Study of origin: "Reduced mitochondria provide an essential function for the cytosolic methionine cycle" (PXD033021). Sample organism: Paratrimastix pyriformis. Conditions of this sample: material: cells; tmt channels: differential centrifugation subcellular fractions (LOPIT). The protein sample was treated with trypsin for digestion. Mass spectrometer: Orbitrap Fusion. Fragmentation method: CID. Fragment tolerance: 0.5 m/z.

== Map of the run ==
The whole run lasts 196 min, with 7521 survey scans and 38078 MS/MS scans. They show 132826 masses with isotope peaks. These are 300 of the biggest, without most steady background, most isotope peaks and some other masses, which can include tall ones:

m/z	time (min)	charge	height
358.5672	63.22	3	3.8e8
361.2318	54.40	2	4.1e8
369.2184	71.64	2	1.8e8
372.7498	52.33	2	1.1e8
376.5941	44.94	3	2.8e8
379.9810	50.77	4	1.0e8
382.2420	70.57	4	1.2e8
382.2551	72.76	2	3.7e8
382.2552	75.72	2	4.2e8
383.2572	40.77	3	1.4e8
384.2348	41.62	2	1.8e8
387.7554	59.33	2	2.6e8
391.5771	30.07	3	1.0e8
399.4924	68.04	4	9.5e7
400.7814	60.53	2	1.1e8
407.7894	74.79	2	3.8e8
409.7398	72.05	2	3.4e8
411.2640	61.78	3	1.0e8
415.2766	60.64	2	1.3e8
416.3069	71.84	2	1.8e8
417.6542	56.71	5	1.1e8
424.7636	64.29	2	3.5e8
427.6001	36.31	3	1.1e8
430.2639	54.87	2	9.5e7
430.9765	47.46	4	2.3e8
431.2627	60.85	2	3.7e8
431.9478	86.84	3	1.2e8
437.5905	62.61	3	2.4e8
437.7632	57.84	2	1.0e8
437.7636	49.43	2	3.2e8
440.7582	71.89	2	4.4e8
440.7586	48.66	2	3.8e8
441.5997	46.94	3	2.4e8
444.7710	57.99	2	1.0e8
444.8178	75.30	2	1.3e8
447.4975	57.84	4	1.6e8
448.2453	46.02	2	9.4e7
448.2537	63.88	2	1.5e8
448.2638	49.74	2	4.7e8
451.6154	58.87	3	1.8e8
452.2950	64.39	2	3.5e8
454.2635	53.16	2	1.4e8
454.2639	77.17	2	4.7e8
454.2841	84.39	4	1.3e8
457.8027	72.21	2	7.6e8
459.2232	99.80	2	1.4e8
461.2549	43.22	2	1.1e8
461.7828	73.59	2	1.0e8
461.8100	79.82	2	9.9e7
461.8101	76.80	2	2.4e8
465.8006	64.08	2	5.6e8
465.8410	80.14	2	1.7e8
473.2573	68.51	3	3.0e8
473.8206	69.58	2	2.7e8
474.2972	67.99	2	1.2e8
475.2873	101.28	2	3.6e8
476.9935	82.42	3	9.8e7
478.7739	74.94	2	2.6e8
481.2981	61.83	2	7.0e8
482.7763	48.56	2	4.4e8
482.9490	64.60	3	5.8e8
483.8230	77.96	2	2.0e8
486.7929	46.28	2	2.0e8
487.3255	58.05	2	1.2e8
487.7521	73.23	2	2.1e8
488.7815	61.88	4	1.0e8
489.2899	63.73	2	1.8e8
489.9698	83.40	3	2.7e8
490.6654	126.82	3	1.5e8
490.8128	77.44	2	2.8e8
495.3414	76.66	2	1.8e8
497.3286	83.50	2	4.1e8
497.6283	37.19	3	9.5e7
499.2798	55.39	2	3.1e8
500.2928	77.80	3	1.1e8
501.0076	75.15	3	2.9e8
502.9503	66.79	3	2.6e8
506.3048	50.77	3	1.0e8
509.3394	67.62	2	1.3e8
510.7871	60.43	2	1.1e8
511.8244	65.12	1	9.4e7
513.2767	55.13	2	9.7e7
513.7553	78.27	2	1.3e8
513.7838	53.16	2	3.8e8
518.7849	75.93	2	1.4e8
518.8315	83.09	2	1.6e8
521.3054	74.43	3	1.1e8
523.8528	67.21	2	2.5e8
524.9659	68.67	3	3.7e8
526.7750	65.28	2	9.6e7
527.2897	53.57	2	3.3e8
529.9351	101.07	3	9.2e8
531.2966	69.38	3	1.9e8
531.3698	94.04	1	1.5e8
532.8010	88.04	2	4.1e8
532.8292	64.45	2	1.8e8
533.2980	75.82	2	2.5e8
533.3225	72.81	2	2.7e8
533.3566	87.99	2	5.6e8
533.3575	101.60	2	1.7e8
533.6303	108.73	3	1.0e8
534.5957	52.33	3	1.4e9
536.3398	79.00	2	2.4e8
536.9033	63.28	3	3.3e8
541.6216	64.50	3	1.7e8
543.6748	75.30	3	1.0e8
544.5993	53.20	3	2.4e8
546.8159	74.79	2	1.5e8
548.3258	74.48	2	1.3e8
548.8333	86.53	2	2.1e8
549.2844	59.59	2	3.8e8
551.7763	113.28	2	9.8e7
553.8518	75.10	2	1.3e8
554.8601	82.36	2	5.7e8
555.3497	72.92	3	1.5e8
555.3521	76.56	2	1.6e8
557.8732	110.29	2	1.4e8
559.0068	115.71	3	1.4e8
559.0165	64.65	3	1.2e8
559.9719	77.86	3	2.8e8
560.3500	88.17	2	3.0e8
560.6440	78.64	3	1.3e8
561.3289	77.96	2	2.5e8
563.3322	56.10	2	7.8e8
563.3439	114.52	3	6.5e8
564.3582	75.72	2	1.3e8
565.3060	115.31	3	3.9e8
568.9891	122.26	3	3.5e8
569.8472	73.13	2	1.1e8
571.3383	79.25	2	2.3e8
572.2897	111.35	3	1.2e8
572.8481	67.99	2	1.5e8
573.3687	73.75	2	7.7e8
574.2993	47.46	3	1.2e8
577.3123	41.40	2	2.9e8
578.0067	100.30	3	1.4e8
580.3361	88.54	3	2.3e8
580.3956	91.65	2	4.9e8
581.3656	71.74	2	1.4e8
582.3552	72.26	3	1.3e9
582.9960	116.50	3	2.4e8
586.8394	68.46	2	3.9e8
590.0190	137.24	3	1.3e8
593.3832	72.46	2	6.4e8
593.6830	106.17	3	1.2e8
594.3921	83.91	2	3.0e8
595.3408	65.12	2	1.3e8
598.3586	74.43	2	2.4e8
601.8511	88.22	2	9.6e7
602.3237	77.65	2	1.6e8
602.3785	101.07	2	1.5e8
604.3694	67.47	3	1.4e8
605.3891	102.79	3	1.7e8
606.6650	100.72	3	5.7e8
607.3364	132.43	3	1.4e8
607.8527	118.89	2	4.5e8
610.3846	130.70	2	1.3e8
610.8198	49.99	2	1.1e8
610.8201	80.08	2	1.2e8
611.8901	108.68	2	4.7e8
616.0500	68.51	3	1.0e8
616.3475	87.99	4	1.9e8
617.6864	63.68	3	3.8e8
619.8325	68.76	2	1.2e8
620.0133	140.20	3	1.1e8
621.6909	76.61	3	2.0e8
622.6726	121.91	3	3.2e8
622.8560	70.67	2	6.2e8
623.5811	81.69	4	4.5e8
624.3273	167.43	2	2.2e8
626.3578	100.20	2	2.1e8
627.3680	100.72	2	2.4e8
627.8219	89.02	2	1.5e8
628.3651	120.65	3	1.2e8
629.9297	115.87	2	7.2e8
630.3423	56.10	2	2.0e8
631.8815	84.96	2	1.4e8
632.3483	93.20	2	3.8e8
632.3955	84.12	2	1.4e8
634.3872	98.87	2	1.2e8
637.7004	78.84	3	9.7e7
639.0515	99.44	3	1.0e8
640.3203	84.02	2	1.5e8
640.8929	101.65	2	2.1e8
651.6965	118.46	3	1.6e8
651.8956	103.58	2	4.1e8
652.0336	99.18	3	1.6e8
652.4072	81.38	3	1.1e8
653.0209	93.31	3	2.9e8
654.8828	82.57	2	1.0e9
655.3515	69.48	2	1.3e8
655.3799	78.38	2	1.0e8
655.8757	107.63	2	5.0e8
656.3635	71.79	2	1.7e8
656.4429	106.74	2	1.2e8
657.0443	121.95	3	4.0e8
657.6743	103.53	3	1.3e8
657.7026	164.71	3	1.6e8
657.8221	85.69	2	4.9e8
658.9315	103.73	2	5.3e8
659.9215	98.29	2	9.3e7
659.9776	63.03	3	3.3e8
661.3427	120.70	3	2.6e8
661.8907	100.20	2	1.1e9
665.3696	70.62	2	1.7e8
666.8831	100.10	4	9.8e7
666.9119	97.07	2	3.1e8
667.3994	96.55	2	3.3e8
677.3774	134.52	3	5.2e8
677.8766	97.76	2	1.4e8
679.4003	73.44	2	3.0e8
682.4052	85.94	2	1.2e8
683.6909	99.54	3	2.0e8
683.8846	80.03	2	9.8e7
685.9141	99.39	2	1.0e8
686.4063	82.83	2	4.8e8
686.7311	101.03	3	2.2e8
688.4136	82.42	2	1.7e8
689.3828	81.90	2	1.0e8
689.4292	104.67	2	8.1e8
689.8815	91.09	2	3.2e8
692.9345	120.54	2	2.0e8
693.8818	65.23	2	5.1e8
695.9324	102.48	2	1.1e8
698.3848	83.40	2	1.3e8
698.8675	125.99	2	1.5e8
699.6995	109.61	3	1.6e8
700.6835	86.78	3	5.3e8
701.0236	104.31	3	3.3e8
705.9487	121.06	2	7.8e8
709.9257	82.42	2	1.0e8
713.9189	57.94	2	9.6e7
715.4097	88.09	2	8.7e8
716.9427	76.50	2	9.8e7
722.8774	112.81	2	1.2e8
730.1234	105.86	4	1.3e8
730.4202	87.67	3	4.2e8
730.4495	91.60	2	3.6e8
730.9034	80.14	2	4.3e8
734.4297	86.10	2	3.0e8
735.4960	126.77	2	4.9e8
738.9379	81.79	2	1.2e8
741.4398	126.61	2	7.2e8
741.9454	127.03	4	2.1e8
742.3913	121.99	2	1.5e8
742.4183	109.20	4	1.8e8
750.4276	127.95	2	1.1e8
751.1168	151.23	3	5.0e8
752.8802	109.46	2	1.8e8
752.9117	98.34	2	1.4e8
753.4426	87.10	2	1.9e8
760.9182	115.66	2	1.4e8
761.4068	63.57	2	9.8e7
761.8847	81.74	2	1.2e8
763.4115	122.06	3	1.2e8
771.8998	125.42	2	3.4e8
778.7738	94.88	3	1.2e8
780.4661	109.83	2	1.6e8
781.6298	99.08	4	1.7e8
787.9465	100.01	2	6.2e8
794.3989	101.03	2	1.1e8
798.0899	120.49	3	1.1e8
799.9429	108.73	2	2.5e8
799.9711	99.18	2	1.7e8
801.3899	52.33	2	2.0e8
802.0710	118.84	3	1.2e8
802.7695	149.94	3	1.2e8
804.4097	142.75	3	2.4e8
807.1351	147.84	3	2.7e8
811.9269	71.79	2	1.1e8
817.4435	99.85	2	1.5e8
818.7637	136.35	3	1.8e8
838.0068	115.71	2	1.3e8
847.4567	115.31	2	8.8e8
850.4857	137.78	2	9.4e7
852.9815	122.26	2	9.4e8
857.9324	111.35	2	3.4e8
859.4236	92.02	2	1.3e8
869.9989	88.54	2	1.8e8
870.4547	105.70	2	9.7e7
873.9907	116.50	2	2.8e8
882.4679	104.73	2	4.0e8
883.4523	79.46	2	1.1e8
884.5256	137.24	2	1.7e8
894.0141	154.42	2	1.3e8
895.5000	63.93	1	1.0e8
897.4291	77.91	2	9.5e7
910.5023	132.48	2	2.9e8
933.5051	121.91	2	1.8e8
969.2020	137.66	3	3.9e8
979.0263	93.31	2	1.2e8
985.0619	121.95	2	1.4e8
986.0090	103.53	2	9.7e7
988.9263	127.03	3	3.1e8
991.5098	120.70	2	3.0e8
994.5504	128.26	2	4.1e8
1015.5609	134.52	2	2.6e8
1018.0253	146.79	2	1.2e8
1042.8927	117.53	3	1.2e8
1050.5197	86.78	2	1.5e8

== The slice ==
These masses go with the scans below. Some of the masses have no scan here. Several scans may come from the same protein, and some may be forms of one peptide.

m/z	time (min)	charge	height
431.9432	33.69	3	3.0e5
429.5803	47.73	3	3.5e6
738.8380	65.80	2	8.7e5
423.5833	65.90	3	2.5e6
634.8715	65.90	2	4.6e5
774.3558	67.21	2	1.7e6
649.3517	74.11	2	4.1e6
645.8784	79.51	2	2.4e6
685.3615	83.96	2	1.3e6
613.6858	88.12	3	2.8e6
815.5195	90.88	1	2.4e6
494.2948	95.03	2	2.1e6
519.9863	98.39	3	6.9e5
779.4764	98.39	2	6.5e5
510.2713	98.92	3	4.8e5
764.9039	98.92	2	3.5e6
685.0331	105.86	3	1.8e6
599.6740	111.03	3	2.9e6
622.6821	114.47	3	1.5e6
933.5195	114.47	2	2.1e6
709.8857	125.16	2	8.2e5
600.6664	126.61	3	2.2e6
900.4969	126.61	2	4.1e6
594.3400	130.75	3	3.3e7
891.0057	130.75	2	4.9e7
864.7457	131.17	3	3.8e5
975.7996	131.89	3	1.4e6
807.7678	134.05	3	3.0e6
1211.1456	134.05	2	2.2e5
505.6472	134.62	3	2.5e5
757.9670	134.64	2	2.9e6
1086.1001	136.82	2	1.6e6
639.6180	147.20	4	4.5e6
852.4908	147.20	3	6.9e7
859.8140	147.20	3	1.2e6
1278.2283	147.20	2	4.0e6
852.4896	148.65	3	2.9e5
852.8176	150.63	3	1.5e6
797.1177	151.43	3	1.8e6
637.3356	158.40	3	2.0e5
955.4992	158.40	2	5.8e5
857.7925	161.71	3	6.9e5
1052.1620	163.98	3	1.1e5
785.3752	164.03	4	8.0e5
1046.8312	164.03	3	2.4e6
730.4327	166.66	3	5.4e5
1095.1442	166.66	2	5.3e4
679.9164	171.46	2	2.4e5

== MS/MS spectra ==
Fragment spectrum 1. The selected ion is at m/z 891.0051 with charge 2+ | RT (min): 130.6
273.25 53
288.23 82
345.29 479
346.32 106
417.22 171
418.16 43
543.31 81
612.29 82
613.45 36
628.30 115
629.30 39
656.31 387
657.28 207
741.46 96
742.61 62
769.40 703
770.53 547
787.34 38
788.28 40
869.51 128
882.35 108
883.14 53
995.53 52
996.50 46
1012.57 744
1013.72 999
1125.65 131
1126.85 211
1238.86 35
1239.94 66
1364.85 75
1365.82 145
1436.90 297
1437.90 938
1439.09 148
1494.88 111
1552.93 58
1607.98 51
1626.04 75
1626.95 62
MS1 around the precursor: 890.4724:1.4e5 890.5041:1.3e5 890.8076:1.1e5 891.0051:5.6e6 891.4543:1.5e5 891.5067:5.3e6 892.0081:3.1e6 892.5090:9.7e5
Explained peaks:
288.23: y2
345.29: b1
417.22: y3
418.16: y3 13C
543.31: b3
628.30: a4
656.31: b4
657.28: b4 13C
741.46: a5
769.40: b5
787.34: y7
882.35: prec-H2O 2+
995.53: y9-NH3
1012.57: y9
1125.65: y10
1238.86: y11
1364.85: b11
1436.90: y13
Putative peptide: (tmt)-DPTLIPQGVVDELR
Chance of being right: 0.99
Protein: Trehalase (PAPYR_6111, A0ABQ8UFV5)

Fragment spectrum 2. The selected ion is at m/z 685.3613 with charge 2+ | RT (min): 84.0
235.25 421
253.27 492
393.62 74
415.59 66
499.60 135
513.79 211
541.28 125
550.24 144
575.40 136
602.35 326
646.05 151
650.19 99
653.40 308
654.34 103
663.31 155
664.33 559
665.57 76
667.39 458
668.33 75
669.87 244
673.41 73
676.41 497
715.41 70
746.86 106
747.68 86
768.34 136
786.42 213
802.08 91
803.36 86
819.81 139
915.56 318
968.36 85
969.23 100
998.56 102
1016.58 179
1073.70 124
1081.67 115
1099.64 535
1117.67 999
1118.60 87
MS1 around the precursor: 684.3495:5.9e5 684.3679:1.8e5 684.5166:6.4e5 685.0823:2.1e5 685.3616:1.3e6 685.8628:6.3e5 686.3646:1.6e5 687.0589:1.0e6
Explained peaks:
235.25: y2-H2O
253.27: y2
602.35: b4
676.41: prec-H2O 2+
715.41: b5
768.34: y7
786.42: b6
915.56: b7
998.56: b8-H2O
1016.58: b8
1099.64: b9-H2O
1117.67: b9
1118.60: b9 13C
Putative peptide: (tmt)-SGLDLAETTPH
Chance of being right: 0.99
Protein: 3-beta hydroxysteroid dehydrogenase (PAPYR_2135, A0ABQ8UQW1)

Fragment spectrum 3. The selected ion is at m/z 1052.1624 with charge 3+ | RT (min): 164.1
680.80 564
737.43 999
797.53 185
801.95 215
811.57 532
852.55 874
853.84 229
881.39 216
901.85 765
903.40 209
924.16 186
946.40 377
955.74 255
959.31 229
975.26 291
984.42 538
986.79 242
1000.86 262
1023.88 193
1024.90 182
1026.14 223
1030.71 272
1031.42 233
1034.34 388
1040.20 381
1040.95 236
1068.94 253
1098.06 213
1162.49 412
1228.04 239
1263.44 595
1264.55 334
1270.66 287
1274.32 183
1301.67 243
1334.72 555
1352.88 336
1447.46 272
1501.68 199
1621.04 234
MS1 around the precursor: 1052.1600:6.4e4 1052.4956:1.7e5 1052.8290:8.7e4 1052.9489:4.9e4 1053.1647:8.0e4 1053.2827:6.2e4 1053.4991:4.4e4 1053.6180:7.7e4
Explained peaks:
680.80: b9 2+
737.43: b10 2+
852.55: b12-H2O 2+ or a5
946.40: b14 2+
1098.06: b17 2+
1162.49: y9
1228.04: b19 2+
1263.44: y10
1264.55: y10 13C
1301.67: b20 2+
1334.72: y11
1447.46: b22 2+
1621.04: b11
Putative peptide: (tmt)-LFEFNEHDVLFTVATDSMEM(ox)YQSR
Chance of being right: 0.65
Other possibilities: (tmt)-LFEFNEHDVLFTVATDSM(ox)EMYQSR (0.20)
The site of the modification is ambiguous.
Protein: Trehalase (PAPYR_6111, A0ABQ8UFV5)

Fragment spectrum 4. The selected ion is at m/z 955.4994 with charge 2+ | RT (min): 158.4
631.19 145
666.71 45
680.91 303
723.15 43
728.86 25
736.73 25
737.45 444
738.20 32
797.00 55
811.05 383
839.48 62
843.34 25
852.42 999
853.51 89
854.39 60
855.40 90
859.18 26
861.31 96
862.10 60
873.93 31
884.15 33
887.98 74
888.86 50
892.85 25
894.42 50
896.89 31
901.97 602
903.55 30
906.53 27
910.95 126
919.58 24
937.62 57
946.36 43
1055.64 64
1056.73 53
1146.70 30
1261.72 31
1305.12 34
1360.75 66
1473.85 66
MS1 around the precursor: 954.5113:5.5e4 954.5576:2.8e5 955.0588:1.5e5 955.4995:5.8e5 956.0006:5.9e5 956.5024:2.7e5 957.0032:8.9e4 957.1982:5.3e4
Explained peaks:
631.19: b8 2+ or y6-H2O
680.91: b9 2+
737.45: b10 2+
811.05: b11 2+
852.42: a5 or b12-H2O 2+
861.31: b12 2+
901.97: y8 or b13-H2O 2+
910.95: b13 2+
1146.70: b7
1261.72: b8
1360.75: b9
1473.85: b10
Putative peptide: (tmt)-LFEFNEHDVLFTVA
Chance of being right: 0.99
Protein: Trehalase (PAPYR_6111, A0ABQ8UFV5)

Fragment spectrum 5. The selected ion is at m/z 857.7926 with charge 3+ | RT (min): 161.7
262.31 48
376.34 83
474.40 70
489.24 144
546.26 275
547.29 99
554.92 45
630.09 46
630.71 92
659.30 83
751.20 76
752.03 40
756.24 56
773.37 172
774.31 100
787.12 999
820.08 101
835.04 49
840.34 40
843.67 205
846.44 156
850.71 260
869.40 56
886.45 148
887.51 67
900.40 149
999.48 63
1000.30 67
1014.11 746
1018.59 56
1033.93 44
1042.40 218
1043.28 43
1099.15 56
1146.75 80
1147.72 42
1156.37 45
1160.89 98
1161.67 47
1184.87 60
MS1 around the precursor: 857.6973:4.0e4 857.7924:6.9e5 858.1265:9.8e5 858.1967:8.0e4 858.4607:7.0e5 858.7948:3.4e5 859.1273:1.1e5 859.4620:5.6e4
Explained peaks:
376.34: y3
489.24: y4
546.26: y5
659.30: y6
773.37: y7
774.31: y7 13C
787.12: b13 2+
843.67: b14 2+
869.40: y8-NH3
886.45: y8
887.51: y8 13C
900.40: b15 2+
999.48: y9
1018.59: b8
1042.40: b18 2+
1146.75: b20-H2O 2+
Putative peptide: (tmt)-SMVMGDPAQLQNALLNLGLNSR
Chance of being right: 0.99
Protein: histidine kinase (PAPYR_8512, A0ABQ8UAJ3)

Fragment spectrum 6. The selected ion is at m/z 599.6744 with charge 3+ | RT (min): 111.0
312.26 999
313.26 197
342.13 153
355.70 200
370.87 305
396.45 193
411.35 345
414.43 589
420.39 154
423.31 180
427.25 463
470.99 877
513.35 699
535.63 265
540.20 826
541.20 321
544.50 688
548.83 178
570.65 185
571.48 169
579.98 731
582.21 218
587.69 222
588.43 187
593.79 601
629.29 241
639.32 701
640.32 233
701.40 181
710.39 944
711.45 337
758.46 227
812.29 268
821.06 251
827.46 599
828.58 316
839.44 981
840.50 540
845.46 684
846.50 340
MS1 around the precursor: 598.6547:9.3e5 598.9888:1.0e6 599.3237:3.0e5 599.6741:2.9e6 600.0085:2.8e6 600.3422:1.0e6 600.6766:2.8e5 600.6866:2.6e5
Explained peaks:
312.26: y2
355.70: y6 2+
414.43: b7-H2O 2+ or b2
420.39: y7 2+
423.31: b7 2+
427.25: y3
513.35: b3
540.20: y4
541.20: y4 13C
544.50: b9 2+
548.83: y10 2+
579.98: b10 2+
593.79: prec-H2O 3+
629.29: b11 2+
639.32: y5
640.32: y5 13C
701.40: b5
710.39: y6
711.45: y6 13C
758.46: b6
812.29: b14 2+
839.44: y7
840.50: y7 13C
845.46: b7
846.50: b7 13C
Putative peptide: (tmt)-ALVSTGSIEAVLDHR
Chance of being right: 0.99
Protein: 3-beta hydroxysteroid dehydrogenase (PAPYR_2135, A0ABQ8UQW1)

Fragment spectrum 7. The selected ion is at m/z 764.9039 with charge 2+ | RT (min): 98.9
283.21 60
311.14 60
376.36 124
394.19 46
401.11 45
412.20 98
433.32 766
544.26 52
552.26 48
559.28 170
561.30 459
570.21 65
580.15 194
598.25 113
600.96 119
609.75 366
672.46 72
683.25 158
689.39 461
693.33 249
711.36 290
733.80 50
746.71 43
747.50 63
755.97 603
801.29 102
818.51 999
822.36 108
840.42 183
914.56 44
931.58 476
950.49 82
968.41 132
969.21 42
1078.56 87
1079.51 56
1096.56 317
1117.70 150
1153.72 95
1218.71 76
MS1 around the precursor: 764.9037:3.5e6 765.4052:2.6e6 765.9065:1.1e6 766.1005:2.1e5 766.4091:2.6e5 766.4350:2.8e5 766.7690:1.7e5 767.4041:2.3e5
Explained peaks:
283.21: a2
311.14: b2
376.36: y1
394.19: b3-H2O
412.20: b3
433.32: y2
544.26: y3-NH3
559.28: y7 2+
561.30: y3
570.21: a4
580.15: b4-H2O
598.25: b4
600.96: y8-H2O 2+
609.75: y8 2+
672.46: y4-NH3
689.39: y4
693.33: b5-H2O
711.36: b5
755.97: prec-H2O 2+
818.51: y5
822.36: b6-H2O
840.42: b6
914.56: y6-NH3
931.58: y6
950.49: b7-H2O
968.41: b7
969.21: b7 13C
1078.56: b8-H2O
1096.56: b8
1117.70: y7
1153.72: b9
1218.71: y8
Putative peptide: YFTWIEQQGK(tmt)
Chance of being right: 0.99
Protein: Trehalase (PAPYR_6111, A0ABQ8UFV5)

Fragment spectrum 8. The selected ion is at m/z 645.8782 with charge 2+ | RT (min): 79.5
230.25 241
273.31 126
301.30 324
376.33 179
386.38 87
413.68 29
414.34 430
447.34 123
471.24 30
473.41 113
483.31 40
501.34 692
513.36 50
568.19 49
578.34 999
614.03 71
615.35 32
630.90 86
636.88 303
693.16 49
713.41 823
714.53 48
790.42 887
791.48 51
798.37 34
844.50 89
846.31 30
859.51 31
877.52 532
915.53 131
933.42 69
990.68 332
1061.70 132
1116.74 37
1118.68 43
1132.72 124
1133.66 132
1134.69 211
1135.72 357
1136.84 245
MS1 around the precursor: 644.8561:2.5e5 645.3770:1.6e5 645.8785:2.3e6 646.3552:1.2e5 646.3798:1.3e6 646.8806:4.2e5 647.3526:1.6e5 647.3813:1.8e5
Explained peaks:
273.31: a1
301.30: b1
376.33: y1
386.38: a2
414.34: b2
447.34: y2
473.41: a3
483.31: b3-H2O
501.34: b3
578.34: y3
636.88: prec-H2O 2+
713.41: b5
714.53: b5 13C
790.42: y5
791.48: y5 13C
844.50: b6
859.51: y6-H2O
877.52: y6
915.53: b7
990.68: y7
Putative peptide: (tmt)-ALSPDMAK(tmt)
Chance of being right: 0.99
Protein: Uncharacterized protein (PAPYR_1817, A0ABQ8UVW0)

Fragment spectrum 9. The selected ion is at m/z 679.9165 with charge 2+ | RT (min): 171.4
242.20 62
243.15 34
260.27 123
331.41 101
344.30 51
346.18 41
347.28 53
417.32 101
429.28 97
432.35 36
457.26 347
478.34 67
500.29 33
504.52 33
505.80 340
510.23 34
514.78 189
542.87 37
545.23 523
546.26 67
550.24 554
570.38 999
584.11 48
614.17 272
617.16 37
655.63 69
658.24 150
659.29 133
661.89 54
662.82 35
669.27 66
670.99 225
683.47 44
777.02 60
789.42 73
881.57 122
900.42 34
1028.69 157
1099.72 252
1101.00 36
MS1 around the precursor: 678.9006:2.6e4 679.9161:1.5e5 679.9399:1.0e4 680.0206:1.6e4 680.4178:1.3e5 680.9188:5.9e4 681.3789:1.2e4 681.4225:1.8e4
Explained peaks:
242.20: y2-H2O
260.27: y2
331.41: y3
344.30: b1
429.28: a2
457.26: b2
478.34: y4
570.38: b3
655.63: a4
670.99: prec-H2O 2+
683.47: b4
789.42: y7
881.57: b6
1028.69: b7
1099.72: b8
Putative peptide: (tmt)-NILLPTFAQL
Chance of being right: 0.99
Protein: Trehalase (PAPYR_6111, A0ABQ8UFV5)

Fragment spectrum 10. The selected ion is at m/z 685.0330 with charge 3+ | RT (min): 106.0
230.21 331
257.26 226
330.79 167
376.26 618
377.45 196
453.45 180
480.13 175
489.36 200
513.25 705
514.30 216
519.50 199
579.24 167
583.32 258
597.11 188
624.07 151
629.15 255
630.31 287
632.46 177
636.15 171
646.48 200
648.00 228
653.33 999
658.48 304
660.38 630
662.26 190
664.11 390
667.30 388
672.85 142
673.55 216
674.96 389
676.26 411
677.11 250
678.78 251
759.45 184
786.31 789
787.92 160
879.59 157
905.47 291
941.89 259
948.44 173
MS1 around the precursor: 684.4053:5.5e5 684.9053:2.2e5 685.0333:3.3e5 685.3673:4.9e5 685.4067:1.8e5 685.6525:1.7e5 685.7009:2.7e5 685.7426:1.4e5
Explained peaks:
257.26: y2 2+
330.79: y3 2+
376.26: y1
377.45: y1 13C
453.45: b7 2+
480.13: b2
513.25: y2
514.30: y2 13C
579.24: b3
583.32: b9 2+
648.00: b10 2+
660.38: y3
662.26: b4-H2O
759.45: y4
905.47: b7
Putative peptide: (tmt)-YSVTGPAMEEVFHK(tmt)
Chance of being right: 0.99
Protein: Trehalase (PAPYR_6111, A0ABQ8UFV5)

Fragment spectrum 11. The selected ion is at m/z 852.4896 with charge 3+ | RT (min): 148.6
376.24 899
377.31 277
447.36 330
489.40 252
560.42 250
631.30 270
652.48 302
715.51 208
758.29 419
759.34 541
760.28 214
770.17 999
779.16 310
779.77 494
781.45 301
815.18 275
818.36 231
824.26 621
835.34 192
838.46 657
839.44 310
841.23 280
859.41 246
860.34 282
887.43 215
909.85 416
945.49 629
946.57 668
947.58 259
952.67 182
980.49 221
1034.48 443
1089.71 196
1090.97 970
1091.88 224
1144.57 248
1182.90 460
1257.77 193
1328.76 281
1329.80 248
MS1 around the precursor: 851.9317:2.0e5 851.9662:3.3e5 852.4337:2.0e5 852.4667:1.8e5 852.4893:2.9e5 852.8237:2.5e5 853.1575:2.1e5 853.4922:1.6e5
Explained peaks:
376.24: y1
377.31: y1 13C
489.40: y2
652.48: y3
781.45: y4
815.18: b15-H2O 2+
824.26: b15 2+
838.46: y5
839.44: y5 13C
859.41: b16 2+
952.67: b18 2+
980.49: y7
1034.48: b19 2+
1089.71: b8
1090.97: b20 2+
Putative peptide: (tmt)-LSGIFLTQGSAGTLAAGEYLK(tmt)
Chance of being right: 0.90
Protein: Trehalase (PAPYR_6111, A0ABQ8UFV5)

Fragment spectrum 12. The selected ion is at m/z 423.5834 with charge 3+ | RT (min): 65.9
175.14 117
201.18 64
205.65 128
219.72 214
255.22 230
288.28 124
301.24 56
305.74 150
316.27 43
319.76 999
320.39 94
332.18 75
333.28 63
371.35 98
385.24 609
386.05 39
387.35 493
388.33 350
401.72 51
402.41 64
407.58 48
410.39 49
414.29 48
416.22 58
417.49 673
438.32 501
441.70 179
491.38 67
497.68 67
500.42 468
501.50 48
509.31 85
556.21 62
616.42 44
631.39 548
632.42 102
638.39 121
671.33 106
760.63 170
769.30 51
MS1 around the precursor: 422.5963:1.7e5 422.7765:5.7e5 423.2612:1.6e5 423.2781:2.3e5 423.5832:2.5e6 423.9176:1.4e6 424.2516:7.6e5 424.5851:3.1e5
Explained peaks:
175.14: y1
219.72: b2 2+
255.22: b3 2+
288.28: y2
301.24: b1
316.27: y5 2+
319.76: b4 2+
385.24: b5 2+
387.35: y3
410.39: a2
416.22: y7 2+
417.49: prec-H2O 3+
438.32: b2
441.70: b6 2+
500.42: y4
501.50: y4 13C
509.31: b3
631.39: y5
632.42: y5 13C
638.39: b4
760.63: y6
769.30: b5
Putative peptide: (tmt)-AHAEMIVLR
Chance of being right: 0.99
Protein: 3-beta hydroxysteroid dehydrogenase (PAPYR_2135, A0ABQ8UQW1)

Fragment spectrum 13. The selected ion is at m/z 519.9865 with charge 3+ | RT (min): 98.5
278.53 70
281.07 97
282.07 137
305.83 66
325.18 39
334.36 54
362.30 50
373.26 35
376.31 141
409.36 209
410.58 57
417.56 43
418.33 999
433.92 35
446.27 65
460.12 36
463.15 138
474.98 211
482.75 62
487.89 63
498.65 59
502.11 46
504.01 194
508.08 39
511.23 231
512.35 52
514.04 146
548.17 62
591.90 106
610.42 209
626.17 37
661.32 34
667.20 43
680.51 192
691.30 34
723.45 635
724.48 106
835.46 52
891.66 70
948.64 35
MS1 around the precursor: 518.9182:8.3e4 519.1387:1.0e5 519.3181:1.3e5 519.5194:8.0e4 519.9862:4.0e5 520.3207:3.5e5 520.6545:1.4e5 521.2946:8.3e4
Explained peaks:
334.36: y4 2+
362.30: b5 2+
376.31: y1
409.36: y6-H2O 2+
418.33: y6 2+
463.15: y2
474.98: y7 2+ or b8 2+
511.23: b3
512.35: b3 13C
514.04: prec-H2O 3+
591.90: b10 2+
610.42: y3 or b4
723.45: b5
724.48: b5 13C
835.46: y6
891.66: b7
Putative peptide: (tmt)-PIAVLPAGM(ox)SK(tmt)
Chance of being right: 0.99
Protein: Trehalase (PAPYR_6111, A0ABQ8UFV5)

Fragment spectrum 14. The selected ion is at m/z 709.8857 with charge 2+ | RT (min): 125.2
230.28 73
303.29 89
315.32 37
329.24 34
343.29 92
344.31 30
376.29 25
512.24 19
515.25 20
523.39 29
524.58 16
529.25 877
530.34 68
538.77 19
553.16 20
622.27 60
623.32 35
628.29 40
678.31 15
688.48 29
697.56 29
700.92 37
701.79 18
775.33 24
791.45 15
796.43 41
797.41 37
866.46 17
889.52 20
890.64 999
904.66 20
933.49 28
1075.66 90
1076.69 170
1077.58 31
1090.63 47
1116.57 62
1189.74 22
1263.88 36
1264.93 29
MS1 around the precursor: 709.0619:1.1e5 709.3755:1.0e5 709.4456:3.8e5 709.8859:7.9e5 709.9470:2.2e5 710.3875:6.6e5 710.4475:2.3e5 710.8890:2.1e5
Explained peaks:
303.29: y2
329.24: b1
515.25: b2
529.25: y4
530.34: y4 13C
628.29: b3
700.92: prec-H2O 2+
775.33: b4
890.64: b5
1090.63: y8
1116.57: b7
Putative peptide: (tmt)-VWIFDPEQR
Chance of being right: 0.99
Protein: Gamma-tubulin complex component 3 (PAPYR_10136, A0ABQ8U6N5)

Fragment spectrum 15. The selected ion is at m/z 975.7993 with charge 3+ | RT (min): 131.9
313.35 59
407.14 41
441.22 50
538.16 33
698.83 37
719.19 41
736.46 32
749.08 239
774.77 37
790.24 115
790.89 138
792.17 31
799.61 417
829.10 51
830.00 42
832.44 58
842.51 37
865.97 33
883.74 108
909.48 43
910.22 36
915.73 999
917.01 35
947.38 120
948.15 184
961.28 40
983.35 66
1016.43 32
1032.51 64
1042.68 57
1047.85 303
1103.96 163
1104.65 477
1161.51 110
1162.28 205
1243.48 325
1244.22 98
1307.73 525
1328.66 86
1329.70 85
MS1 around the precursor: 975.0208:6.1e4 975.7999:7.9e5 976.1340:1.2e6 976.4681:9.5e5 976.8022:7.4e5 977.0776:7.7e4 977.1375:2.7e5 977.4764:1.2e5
Explained peaks:
441.22: y3
719.19: y5
749.08: b11 2+
790.89: b12-H2O 2+ or b12-NH3 2+
799.61: b12 2+
832.44: y6
842.51: b5
883.74: b14 2+
947.38: b15 2+
983.35: b16 2+
1032.51: y8
1042.68: b7
1047.85: b17 2+
1103.96: b18 2+
1161.51: b19 2+
1243.48: b20 2+
1328.66: y11
1329.70: y11 13C
Putative peptide: (tmt)-LQELEAEHGPYTPAQAEIDYQMY
Chance of being right: 0.99
Protein: Trehalase (PAPYR_6111, A0ABQ8UFV5)

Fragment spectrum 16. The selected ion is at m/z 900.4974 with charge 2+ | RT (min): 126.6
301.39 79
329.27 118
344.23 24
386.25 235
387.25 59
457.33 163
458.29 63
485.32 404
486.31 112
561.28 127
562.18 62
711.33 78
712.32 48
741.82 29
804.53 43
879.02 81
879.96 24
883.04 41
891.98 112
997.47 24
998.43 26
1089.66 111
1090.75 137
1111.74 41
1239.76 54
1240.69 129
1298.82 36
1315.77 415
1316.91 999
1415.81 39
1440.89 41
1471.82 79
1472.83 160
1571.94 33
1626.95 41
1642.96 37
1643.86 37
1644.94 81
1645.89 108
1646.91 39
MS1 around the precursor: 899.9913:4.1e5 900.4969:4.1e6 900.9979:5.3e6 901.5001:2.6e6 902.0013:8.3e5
Explained peaks:
301.39: a1
329.27: b1
344.23: y2-NH3
386.25: b2
387.25: b2 13C
457.33: a3 or y3-NH3
485.32: b3
486.31: b3 13C
561.28: y4
562.18: y4 13C
711.33: b5
997.47: b8
1089.66: y9
1239.76: b10
1315.77: y11
1471.82: y13
Putative peptide: (tmt)-VGVPEGQTLESLWR
Chance of being right: 0.90
Protein: Glucosamine-6-phosphate deaminase 1 (PAPYR_3177, A0ABQ8USP2)

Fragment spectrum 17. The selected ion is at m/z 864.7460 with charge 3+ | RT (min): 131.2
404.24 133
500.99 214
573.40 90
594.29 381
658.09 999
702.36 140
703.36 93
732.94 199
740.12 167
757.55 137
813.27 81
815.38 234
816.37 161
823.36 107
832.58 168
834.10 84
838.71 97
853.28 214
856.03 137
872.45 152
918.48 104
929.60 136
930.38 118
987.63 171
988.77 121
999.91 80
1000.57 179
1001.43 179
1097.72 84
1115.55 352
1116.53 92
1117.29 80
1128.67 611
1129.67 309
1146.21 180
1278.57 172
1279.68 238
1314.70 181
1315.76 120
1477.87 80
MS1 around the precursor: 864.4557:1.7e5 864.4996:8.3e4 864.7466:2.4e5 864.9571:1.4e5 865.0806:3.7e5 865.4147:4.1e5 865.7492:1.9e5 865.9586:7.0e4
Explained peaks:
404.24: y3
500.99: b7 2+
573.40: b3
594.29: y4
658.09: b9 2+
702.36: b4
732.94: y10 2+
815.38: b5
823.36: y12-H2O 2+
832.58: y12 2+
872.45: y6
918.48: b13 2+
929.60: b6
999.91: b14 2+
1000.57: b7
1001.43: y15-H2O 2+
1115.55: y8
1116.53: y8 13C
1128.67: b8
1129.67: b8 13C
1278.57: y9
1314.70: b9
1315.76: b9 13C
1477.87: b10
Putative peptide: (tmt)-TLEELNAQWYQDDYW(kyn)TQR
Chance of being right: 0.90
Protein: Trehalase (PAPYR_6111, A0ABQ8UFV5)

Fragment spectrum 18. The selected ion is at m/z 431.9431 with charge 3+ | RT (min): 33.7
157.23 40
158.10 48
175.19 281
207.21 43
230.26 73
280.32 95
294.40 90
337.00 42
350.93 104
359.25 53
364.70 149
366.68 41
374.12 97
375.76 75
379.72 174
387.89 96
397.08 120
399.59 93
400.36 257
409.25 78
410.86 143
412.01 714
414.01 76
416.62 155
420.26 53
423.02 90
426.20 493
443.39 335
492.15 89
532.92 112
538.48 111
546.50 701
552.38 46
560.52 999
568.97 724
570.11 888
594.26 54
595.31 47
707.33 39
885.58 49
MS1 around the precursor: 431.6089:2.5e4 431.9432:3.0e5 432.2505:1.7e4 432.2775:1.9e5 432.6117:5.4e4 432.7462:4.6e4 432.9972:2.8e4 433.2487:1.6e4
Explained peaks:
158.10: y1-NH3
175.19: y1
294.40: b1 2+
350.93: b2 2+
374.12: b6 3+
379.72: b3 2+
409.25: y3
426.20: prec-H2O 3+
443.39: b4 2+
492.15: b5 2+
560.52: b6 2+
594.26: y5
707.33: y6
885.58: b4
Putative peptide: (tmt)-K(tmt)LGQPHR
Chance of being right: 0.99
Protein: Glucosamine-6-phosphate deaminase 1 (PAPYR_3177, A0ABQ8USP2)

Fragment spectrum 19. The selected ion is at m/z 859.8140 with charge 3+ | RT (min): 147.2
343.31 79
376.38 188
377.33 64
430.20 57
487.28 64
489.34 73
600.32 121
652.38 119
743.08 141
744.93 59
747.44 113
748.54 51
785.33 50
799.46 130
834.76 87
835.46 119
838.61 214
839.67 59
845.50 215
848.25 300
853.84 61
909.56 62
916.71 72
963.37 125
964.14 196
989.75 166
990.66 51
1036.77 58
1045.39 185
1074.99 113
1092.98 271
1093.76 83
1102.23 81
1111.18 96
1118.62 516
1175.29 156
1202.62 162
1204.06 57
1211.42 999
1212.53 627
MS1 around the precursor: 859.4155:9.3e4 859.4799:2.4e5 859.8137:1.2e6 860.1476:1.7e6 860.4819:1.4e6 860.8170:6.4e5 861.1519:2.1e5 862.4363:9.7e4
Explained peaks: no ion series assigned
Putative peptide: no peptide assigned

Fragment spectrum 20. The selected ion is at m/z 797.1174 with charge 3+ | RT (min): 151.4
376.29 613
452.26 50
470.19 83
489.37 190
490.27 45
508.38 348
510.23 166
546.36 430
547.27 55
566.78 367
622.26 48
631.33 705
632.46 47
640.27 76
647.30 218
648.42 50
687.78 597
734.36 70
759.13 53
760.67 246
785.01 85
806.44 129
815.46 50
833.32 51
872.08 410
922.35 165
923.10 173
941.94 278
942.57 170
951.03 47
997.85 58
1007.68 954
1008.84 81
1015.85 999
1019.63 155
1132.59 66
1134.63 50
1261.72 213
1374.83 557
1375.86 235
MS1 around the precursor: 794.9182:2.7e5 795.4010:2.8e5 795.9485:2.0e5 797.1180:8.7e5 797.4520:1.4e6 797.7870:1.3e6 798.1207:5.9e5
Explained peaks:
376.29: y1
489.37: y2
490.27: y2 13C
508.38: y8 2+
546.36: y3
547.27: y3 13C
566.78: b10 2+
622.26: b11-H2O 2+
631.33: b11 2+
647.30: y4
648.42: y4 13C
687.78: b12 2+
734.36: b6
760.67: y5
806.44: b15-H2O 2+
833.32: b7
872.08: b16 2+
941.94: b18-H2O 2+
951.03: b18 2+
997.85: y8-H2O
1007.68: b19 2+
1015.85: y8
1019.63: b9
1132.59: b10
1261.72: b11
1374.83: b12
1375.86: b12 13C
Putative peptide: (tmt)-GGGFGEVN(deam)ALEIPSAITGIK(tmt)
Chance of being right: 0.95
Protein: Trehalase (PAPYR_6111, A0ABQ8UFV5)

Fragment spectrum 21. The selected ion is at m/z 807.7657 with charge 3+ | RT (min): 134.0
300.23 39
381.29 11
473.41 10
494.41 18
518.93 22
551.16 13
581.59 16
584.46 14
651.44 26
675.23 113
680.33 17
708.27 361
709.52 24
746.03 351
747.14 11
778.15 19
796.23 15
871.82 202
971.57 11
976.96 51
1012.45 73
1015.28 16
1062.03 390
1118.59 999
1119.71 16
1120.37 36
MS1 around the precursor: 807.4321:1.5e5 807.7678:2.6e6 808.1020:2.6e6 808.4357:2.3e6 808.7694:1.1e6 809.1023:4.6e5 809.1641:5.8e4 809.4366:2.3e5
Explained peaks:
300.23: y3
518.93: b8 2+
675.23: b15 3+
871.82: b12 2+
976.96: b14 2+
1012.45: b15 2+
1062.03: b16 2+
1118.59: b17 2+
Putative peptide: (tmt)-GGAFNSC(cam)LMGC(cam)K(tmt)PIAVLPA
Chance of being right: 0.85
Protein: Trehalase (PAPYR_6111, A0ABQ8UFV5)

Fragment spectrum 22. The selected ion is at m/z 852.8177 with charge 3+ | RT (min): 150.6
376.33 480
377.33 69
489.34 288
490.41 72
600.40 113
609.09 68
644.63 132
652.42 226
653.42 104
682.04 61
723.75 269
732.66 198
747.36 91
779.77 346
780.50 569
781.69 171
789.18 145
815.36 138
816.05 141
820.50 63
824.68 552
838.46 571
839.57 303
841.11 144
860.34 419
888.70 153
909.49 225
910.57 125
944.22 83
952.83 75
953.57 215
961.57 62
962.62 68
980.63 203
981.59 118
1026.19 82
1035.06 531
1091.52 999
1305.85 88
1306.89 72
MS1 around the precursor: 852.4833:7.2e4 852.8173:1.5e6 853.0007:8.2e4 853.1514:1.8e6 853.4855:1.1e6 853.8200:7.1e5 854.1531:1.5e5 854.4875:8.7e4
Relative to scan 11, this peptide measures about 0.98 Da heavier. The peaks in common include that scan's b15 2+, b18 2+, y1, y2, y3, y5 and y7.
Explained peaks:
376.33: y1
377.33: y1 13C
489.34: y2
490.41: y2 13C
600.40: b4
609.09: b10-H2O 2+
644.63: b11-H2O 2+
652.42: y3
682.04: b12 2+
732.66: b13 2+
747.36: b5
789.18: b14 2+
815.36: b15-H2O 2+
820.50: y5-H2O
824.68: b15 2+
838.46: y5
839.57: y5 13C
860.34: b16 2+
888.70: b17 2+
909.49: y6
910.57: y6 13C
944.22: b18-H2O 2+
952.83: b18 2+
961.57: b7
962.62: y7-H2O
980.63: y7
981.59: y7 13C
1091.52: b20 2+
1305.85: b11
1306.89: b11 13C
Putative peptide: (tmt)-LSGIFLTQ(deam)GSAGTLAAGEYLK(tmt)
Chance of being right: 0.90
Protein: Trehalase (PAPYR_6111, A0ABQ8UFV5)

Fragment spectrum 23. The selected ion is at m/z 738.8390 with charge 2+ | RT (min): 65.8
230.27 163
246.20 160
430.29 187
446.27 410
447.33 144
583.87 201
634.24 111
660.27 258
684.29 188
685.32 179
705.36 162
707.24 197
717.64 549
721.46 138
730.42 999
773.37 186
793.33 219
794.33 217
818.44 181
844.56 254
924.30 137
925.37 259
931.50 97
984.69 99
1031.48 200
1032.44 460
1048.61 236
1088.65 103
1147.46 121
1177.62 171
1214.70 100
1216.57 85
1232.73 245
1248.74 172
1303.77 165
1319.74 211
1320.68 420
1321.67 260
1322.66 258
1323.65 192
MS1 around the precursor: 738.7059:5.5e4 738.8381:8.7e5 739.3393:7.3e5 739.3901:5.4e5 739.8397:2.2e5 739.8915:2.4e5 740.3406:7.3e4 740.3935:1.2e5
Explained peaks: no ion series assigned
Putative peptide: no peptide assigned

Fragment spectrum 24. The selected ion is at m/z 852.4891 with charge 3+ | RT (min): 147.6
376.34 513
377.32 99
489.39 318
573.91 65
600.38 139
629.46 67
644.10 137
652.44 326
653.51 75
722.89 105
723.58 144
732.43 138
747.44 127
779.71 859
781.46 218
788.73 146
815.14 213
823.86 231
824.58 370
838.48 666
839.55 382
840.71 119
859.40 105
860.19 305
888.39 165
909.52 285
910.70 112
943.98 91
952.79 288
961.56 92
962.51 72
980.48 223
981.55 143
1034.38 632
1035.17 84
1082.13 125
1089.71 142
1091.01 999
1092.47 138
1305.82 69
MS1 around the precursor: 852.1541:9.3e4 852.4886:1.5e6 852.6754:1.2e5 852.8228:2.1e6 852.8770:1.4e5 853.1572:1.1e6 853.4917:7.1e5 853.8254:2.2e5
Same precursor as scan 11. Shared peaks include that scan's b19 2+, b20 2+, y1, y2, y3, y4, y5 and y7.
Explained peaks:
376.34: y1
377.32: y1 13C
489.39: y2
573.91: b9 2+
600.38: b4
644.10: b11-H2O 2+
652.44: y3
653.51: y3 13C
722.89: b13-H2O 2+
747.44: b5
779.71: b14-H2O 2+
781.46: y4
788.73: b14 2+
815.14: b15-H2O 2+
823.86: b15 2+
838.48: y5
839.55: y5 13C
859.40: b16 2+
888.39: b17 2+
909.52: y6
910.70: y6 13C
943.98: b18-H2O 2+ or b18-NH3 2+
952.79: b18 2+
961.56: b7
980.48: y7
981.55: y7 13C
1034.38: b19 2+
1089.71: b8
1091.01: b20 2+
1305.82: y11-NH3
Putative peptide: (tmt)-LSGIFLTQGSAGTLAAGEYLK(tmt)
Chance of being right: 0.99
Protein: Trehalase (PAPYR_6111, A0ABQ8UFV5)

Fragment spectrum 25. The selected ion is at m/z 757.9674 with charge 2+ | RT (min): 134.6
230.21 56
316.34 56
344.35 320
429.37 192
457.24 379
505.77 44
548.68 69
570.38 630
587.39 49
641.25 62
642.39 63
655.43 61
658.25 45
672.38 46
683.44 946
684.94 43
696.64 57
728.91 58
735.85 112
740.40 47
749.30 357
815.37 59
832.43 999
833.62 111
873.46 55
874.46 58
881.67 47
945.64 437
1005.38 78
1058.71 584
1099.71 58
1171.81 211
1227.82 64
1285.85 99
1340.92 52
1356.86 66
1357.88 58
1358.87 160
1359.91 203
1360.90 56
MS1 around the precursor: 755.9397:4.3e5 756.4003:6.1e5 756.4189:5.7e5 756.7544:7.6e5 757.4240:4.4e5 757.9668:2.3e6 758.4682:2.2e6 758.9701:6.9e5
Relative to scan 9, this peptide measures about 156.10 Da heavier. Recurring here: scan 9's b1, b2, b3, b4, b6 and b8. Shifted by that mass: that scan's y7 to 945.64 (y8 here).
Explained peaks:
316.34: a1
344.35: b1
429.37: a2
457.24: b2
570.38: b3
655.43: a4
683.44: b4
749.30: prec-H2O 2+
815.37: y7-NH3
832.43: y7
833.62: y7 13C
881.67: b6
945.64: y8
1058.71: y9
1099.71: b8
1171.81: y10
1227.82: b9
1340.92: b10
Putative peptide: (tmt)-NILLPTFAQLR
Chance of being right: 0.99
Protein: Trehalase (PAPYR_6111, A0ABQ8UFV5)

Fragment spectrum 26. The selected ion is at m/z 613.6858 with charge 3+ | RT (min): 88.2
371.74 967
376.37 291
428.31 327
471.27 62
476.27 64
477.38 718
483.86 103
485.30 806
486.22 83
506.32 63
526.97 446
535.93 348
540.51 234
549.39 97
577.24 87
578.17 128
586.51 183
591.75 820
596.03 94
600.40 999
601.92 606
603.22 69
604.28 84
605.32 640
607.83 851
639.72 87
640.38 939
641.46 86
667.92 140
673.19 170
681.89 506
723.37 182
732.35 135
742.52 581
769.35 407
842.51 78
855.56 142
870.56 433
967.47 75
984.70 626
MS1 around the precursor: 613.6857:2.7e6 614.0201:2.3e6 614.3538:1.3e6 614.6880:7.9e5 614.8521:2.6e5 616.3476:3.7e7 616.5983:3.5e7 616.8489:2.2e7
Explained peaks:
371.74: b4 2+
376.37: y1
428.31: b5 2+
476.27: b6-H2O 2+
477.38: y2
483.86: y6-H2O 2+
485.30: b6 2+
506.32: b2
526.97: b7-H2O 2+
535.93: b7 2+
540.51: y7-H2O 2+
549.39: y7 2+
600.40: b8 2+
605.32: b3
607.83: prec-H2O 3+
640.38: y3
641.46: y3 13C
681.89: b9 2+
732.35: b10 2+
742.52: b4
769.35: y4
855.56: b5
870.56: y5
967.47: y6-NH3
984.70: y6
Putative peptide: (tmt)-YLVHINTEYTK(tmt)
Chance of being right: 0.99
Protein: Trehalase (PAPYR_6111, A0ABQ8UFV5)

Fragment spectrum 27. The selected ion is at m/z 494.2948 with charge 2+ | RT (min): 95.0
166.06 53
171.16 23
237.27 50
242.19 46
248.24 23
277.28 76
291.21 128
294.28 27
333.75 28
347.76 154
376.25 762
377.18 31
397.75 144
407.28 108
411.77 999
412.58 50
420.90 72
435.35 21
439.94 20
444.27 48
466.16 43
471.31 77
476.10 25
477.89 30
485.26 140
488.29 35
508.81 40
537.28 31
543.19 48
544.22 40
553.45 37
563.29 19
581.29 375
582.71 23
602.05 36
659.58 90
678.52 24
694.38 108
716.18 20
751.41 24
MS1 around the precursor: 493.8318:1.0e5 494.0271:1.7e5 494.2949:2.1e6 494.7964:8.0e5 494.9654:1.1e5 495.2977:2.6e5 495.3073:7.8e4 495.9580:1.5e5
Explained peaks: no ion series assigned
Putative peptide: no confident match

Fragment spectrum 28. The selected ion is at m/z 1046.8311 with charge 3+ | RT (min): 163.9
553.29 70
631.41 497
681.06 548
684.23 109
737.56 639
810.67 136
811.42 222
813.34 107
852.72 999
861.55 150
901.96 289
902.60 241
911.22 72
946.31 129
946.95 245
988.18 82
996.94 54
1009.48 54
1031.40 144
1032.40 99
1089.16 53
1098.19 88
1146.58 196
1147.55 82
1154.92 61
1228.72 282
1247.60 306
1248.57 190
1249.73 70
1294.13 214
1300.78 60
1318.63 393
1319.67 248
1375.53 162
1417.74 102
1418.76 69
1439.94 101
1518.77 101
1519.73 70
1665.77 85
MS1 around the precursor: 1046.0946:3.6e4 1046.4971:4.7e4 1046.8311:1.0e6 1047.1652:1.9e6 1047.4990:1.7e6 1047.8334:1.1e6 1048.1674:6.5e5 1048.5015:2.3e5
Against scan 4, the neutral mass is about 1228.49 Da heavier. Recurring here: scan 4's b9 2+, b10 2+, b11 2+, b12 2+ and b13 2+.
Explained peaks:
553.29: y4
631.41: b8 2+
681.06: b9 2+
737.56: b10 2+
811.42: b11 2+
813.34: y6
852.72: b12-H2O 2+
861.55: b12 2+
901.96: b13-H2O 2+
911.22: b13 2+
946.95: b14 2+
988.18: b15-H2O 2+ or y17-H2O 2+
1009.48: b6
1031.40: y8
1032.40: y8 13C
1089.16: b17-H2O 2+
1098.19: b17 2+
1146.58: y9
1147.55: y9 13C
1154.92: b18-H2O 2+
1247.60: y10
1248.57: y10 13C
1318.63: y11
1319.67: y11 13C
1375.53: b21 2+
1417.74: y12
1418.76: y12 13C
1518.77: y13
1519.73: y13 13C
1665.77: y14
Putative peptide: (tmt)-LFEFNEHDVLFTVATDSMEMYQSR
Chance of being right: 0.99
Protein: Trehalase (PAPYR_6111, A0ABQ8UFV5)

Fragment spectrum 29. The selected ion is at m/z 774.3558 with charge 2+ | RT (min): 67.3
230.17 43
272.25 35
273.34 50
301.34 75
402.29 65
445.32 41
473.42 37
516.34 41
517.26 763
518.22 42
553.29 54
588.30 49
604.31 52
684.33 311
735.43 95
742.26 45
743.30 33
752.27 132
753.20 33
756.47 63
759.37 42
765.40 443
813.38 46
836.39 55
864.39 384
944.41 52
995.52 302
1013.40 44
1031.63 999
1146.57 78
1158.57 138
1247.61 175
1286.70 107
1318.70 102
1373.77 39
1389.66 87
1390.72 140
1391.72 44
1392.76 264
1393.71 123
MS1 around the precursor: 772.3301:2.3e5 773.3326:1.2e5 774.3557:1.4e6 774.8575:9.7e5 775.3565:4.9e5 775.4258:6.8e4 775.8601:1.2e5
Compared with scan 28, the neutral mass is about 1590.77 Da lighter. Recurring here: that scan's y4, y6, y8, y9 and y10.
Explained peaks:
273.34: a1
301.34: b1
402.29: b2
516.34: y8 2+
517.26: b3
518.22: b3 13C
553.29: y4
604.31: b4
684.33: y5
735.43: b5
765.40: prec-H2O 2+
813.38: y6
836.39: a6
864.39: b6
944.41: y7
995.52: b7
1013.40: y8-H2O
1031.63: y8
1146.57: y9
1158.57: b8
1247.61: y10
1286.70: b9
1373.77: b10
Putative peptide: (tmt)-ATDSMEMYQSR
Chance of being right: 0.99
Protein: Trehalase (PAPYR_6111, A0ABQ8UFV5)

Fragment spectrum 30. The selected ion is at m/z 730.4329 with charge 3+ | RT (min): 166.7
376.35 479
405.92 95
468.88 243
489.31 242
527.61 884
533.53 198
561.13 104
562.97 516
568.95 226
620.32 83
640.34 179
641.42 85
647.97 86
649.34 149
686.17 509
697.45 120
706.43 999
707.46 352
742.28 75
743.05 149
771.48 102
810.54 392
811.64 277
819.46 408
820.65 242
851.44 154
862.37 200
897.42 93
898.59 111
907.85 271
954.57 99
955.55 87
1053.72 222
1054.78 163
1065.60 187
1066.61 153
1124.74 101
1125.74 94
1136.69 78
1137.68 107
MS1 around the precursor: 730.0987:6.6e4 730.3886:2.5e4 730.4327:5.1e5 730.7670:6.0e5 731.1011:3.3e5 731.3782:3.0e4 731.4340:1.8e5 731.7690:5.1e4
Explained peaks:
376.35: y1
405.92: b6 2+
468.88: b8-H2O 2+
489.31: y2
527.61: b9 2+
533.53: y7 2+
562.97: b10 2+
568.95: y8 2+
620.32: b11 2+
640.34: b4
641.42: b4 13C
649.34: y3
686.17: b12 2+
697.45: b5
706.43: y4
707.46: y4 13C
742.28: b13 2+
810.54: b6
819.46: y5
820.65: y5 13C
851.44: b15 2+
898.59: b16-H2O 2+
954.57: b8
1053.72: b9
1054.78: b9 13C
1065.60: y7
1066.61: y7 13C
1124.74: b10
1136.69: y8
Putative peptide: (tmt)-LALLGISGVAN(deam)MLGC(cam)IK(tmt)
Chance of being right: 0.95
Protein: Trehalase (PAPYR_6111, A0ABQ8UFV5)

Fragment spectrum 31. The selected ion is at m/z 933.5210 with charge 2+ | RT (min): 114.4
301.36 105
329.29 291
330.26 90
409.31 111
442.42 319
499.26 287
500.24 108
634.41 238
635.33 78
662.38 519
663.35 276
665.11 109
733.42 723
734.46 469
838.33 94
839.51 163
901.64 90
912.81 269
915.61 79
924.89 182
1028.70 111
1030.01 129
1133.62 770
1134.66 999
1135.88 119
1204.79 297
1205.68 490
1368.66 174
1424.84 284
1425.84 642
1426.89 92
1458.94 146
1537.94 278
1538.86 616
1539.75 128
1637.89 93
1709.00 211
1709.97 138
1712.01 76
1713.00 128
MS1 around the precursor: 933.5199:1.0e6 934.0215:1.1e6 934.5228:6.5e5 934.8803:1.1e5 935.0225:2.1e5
Explained peaks:
301.36: a1
329.29: b1
409.31: y3
442.42: b2
499.26: b3
500.24: b3 13C
634.41: a4
662.38: b4
663.35: b4 13C
733.42: b5
838.33: y7
901.64: a7
924.89: prec-H2O 2+
1028.70: b8
1133.62: y10
1204.79: y11
1424.84: y13
1537.94: y14
Putative peptide: (tmt)-VLGYAPVVTQAEAYR
Chance of being right: 0.99
Protein: 3-beta hydroxysteroid dehydrogenase (PAPYR_2135, A0ABQ8UQW1)

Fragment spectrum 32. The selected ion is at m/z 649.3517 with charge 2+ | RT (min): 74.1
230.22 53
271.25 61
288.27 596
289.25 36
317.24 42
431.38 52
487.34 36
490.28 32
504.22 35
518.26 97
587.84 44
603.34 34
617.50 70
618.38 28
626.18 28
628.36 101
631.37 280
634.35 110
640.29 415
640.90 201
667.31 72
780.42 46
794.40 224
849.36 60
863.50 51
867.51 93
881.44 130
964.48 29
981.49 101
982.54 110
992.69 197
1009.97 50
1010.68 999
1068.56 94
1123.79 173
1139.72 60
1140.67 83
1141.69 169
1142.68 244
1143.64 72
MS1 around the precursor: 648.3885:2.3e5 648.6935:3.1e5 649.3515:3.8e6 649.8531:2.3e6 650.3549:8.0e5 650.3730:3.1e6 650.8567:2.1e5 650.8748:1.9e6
Explained peaks:
271.25: y2-NH3
288.27: y2
317.24: b1
431.38: b2
487.34: y4-NH3
490.28: a3
504.22: y4
518.26: b3
603.34: a4
631.37: b4
640.29: prec-H2O 2+
667.31: y5
780.42: y6
794.40: b5
849.36: y7-H2O
863.50: b6-H2O
867.51: y7
881.44: b6
964.48: y8-NH3
981.49: y8
982.54: a7
1010.68: b7
Putative peptide: (tmt)-SNSLYSELR
Chance of being right: 0.99
Protein: Glucosamine-6-phosphate deaminase 1 (PAPYR_3177, A0ABQ8USP2)

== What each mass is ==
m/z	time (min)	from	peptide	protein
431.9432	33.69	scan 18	(tmt)-K(tmt)LGQPHR	Glucosamine-6-phosphate deaminase 1 (A0ABQ8USP2)
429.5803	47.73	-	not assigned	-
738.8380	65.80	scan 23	not assigned	-
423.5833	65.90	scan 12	(tmt)-AHAEMIVLR	3-beta hydroxysteroid dehydrogenase (A0ABQ8UQW1)
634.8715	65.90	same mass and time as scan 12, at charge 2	(tmt)-AHAEMIVLR	3-beta hydroxysteroid dehydrogenase (A0ABQ8UQW1)
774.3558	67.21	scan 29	(tmt)-ATDSMEMYQSR	Trehalase (A0ABQ8UFV5)
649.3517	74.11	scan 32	(tmt)-SNSLYSELR	Glucosamine-6-phosphate deaminase 1 (A0ABQ8USP2)
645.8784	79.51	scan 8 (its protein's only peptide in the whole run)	(tmt)-ALSPDMAK(tmt)	Uncharacterized protein (A0ABQ8UVW0) (rests on one peptide)
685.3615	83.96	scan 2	(tmt)-SGLDLAETTPH	3-beta hydroxysteroid dehydrogenase (A0ABQ8UQW1)
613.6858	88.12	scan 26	(tmt)-YLVHINTEYTK(tmt)	Trehalase (A0ABQ8UFV5)
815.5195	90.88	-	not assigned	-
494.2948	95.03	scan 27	not assigned	-
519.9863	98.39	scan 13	(tmt)-PIAVLPAGM(ox)SK(tmt)	Trehalase (A0ABQ8UFV5)
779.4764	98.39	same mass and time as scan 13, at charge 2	(tmt)-PIAVLPAGM(ox)SK(tmt)	Trehalase (A0ABQ8UFV5)
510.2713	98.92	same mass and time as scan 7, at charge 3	YFTWIEQQGK(tmt)	Trehalase (A0ABQ8UFV5)
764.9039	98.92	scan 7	YFTWIEQQGK(tmt)	Trehalase (A0ABQ8UFV5)
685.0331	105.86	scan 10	(tmt)-YSVTGPAMEEVFHK(tmt)	Trehalase (A0ABQ8UFV5)
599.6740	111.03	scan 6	(tmt)-ALVSTGSIEAVLDHR	3-beta hydroxysteroid dehydrogenase (A0ABQ8UQW1)
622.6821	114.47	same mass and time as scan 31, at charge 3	(tmt)-VLGYAPVVTQAEAYR	3-beta hydroxysteroid dehydrogenase (A0ABQ8UQW1)
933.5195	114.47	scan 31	(tmt)-VLGYAPVVTQAEAYR	3-beta hydroxysteroid dehydrogenase (A0ABQ8UQW1)
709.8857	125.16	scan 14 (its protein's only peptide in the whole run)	(tmt)-VWIFDPEQR	Gamma-tubulin complex component 3 (A0ABQ8U6N5) (rests on one peptide)
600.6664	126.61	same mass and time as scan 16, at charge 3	(tmt)-VGVPEGQTLESLWR	Glucosamine-6-phosphate deaminase 1 (A0ABQ8USP2)
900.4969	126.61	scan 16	(tmt)-VGVPEGQTLESLWR	Glucosamine-6-phosphate deaminase 1 (A0ABQ8USP2)
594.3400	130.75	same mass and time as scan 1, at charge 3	(tmt)-DPTLIPQGVVDELR	Trehalase (A0ABQ8UFV5)
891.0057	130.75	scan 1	(tmt)-DPTLIPQGVVDELR	Trehalase (A0ABQ8UFV5)
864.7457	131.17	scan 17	(tmt)-TLEELNAQWYQDDYW(kyn)TQR	Trehalase (A0ABQ8UFV5)
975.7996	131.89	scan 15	(tmt)-LQELEAEHGPYTPAQAEIDYQMY	Trehalase (A0ABQ8UFV5)
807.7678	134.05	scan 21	(tmt)-GGAFNSC(cam)LMGC(cam)K(tmt)PIAVLPA	Trehalase (A0ABQ8UFV5)
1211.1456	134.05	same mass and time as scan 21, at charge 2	(tmt)-GGAFNSC(cam)LMGC(cam)K(tmt)PIAVLPA	Trehalase (A0ABQ8UFV5)
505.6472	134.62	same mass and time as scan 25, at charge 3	(tmt)-NILLPTFAQLR	Trehalase (A0ABQ8UFV5)
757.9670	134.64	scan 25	(tmt)-NILLPTFAQLR	Trehalase (A0ABQ8UFV5)
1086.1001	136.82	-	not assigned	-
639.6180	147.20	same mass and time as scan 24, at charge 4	(tmt)-LSGIFLTQGSAGTLAAGEYLK(tmt)	Trehalase (A0ABQ8UFV5)
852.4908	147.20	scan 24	(tmt)-LSGIFLTQGSAGTLAAGEYLK(tmt)	Trehalase (A0ABQ8UFV5)
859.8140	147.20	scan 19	not assigned	-
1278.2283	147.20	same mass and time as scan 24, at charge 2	(tmt)-LSGIFLTQGSAGTLAAGEYLK(tmt)	Trehalase (A0ABQ8UFV5)
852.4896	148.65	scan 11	(tmt)-LSGIFLTQGSAGTLAAGEYLK(tmt)	Trehalase (A0ABQ8UFV5)
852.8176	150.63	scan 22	(tmt)-LSGIFLTQ(deam)GSAGTLAAGEYLK(tmt)	Trehalase (A0ABQ8UFV5)
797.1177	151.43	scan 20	(tmt)-GGGFGEVN(deam)ALEIPSAITGIK(tmt)	Trehalase (A0ABQ8UFV5)
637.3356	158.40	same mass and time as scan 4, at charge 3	(tmt)-LFEFNEHDVLFTVA	Trehalase (A0ABQ8UFV5)
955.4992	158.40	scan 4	(tmt)-LFEFNEHDVLFTVA	Trehalase (A0ABQ8UFV5)
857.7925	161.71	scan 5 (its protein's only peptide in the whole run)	(tmt)-SMVMGDPAQLQNALLNLGLNSR	histidine kinase (A0ABQ8UAJ3) (rests on one peptide)
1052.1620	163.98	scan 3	(tmt)-LFEFNEHDVLFTVATDSMEM(ox)YQSR (site uncertain)	Trehalase (A0ABQ8UFV5)
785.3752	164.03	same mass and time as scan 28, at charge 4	(tmt)-LFEFNEHDVLFTVATDSMEMYQSR	Trehalase (A0ABQ8UFV5)
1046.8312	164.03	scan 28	(tmt)-LFEFNEHDVLFTVATDSMEMYQSR	Trehalase (A0ABQ8UFV5)
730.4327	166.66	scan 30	(tmt)-LALLGISGVAN(deam)MLGC(cam)IK(tmt)	Trehalase (A0ABQ8UFV5)
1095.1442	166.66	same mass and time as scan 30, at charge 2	(tmt)-LALLGISGVAN(deam)MLGC(cam)IK(tmt)	Trehalase (A0ABQ8UFV5)
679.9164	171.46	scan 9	(tmt)-NILLPTFAQL	Trehalase (A0ABQ8UFV5)

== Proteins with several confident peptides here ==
- Scans 1, 3, 4, 7, 9, 10, 11, 13, 15, 17, 20, 21, 22, 24, 25, 26, 28, 29 and 30: 16 peptides of Trehalase (PAPYR_6111, A0ABQ8UFV5). These scans cover residues 596-620, 645-664, 716-738, 795-808, 816-836, 922-938, 942-998 and 1013-1040 of its 1071 residues.
- Scans 2, 6, 12 and 31: 4 peptides of 3-beta hydroxysteroid dehydrogenase (PAPYR_2135, A0ABQ8UQW1). These scans cover residues 113-127, 129-139, 153-161 and 382-396 of its 483 residues.
- Scans 16, 18 and 32: 3 peptides of Glucosamine-6-phosphate deaminase 1 (PAPYR_3177, A0ABQ8USP2). These scans cover residues 126-134, 156-169 and 721-727 of its 839 residues.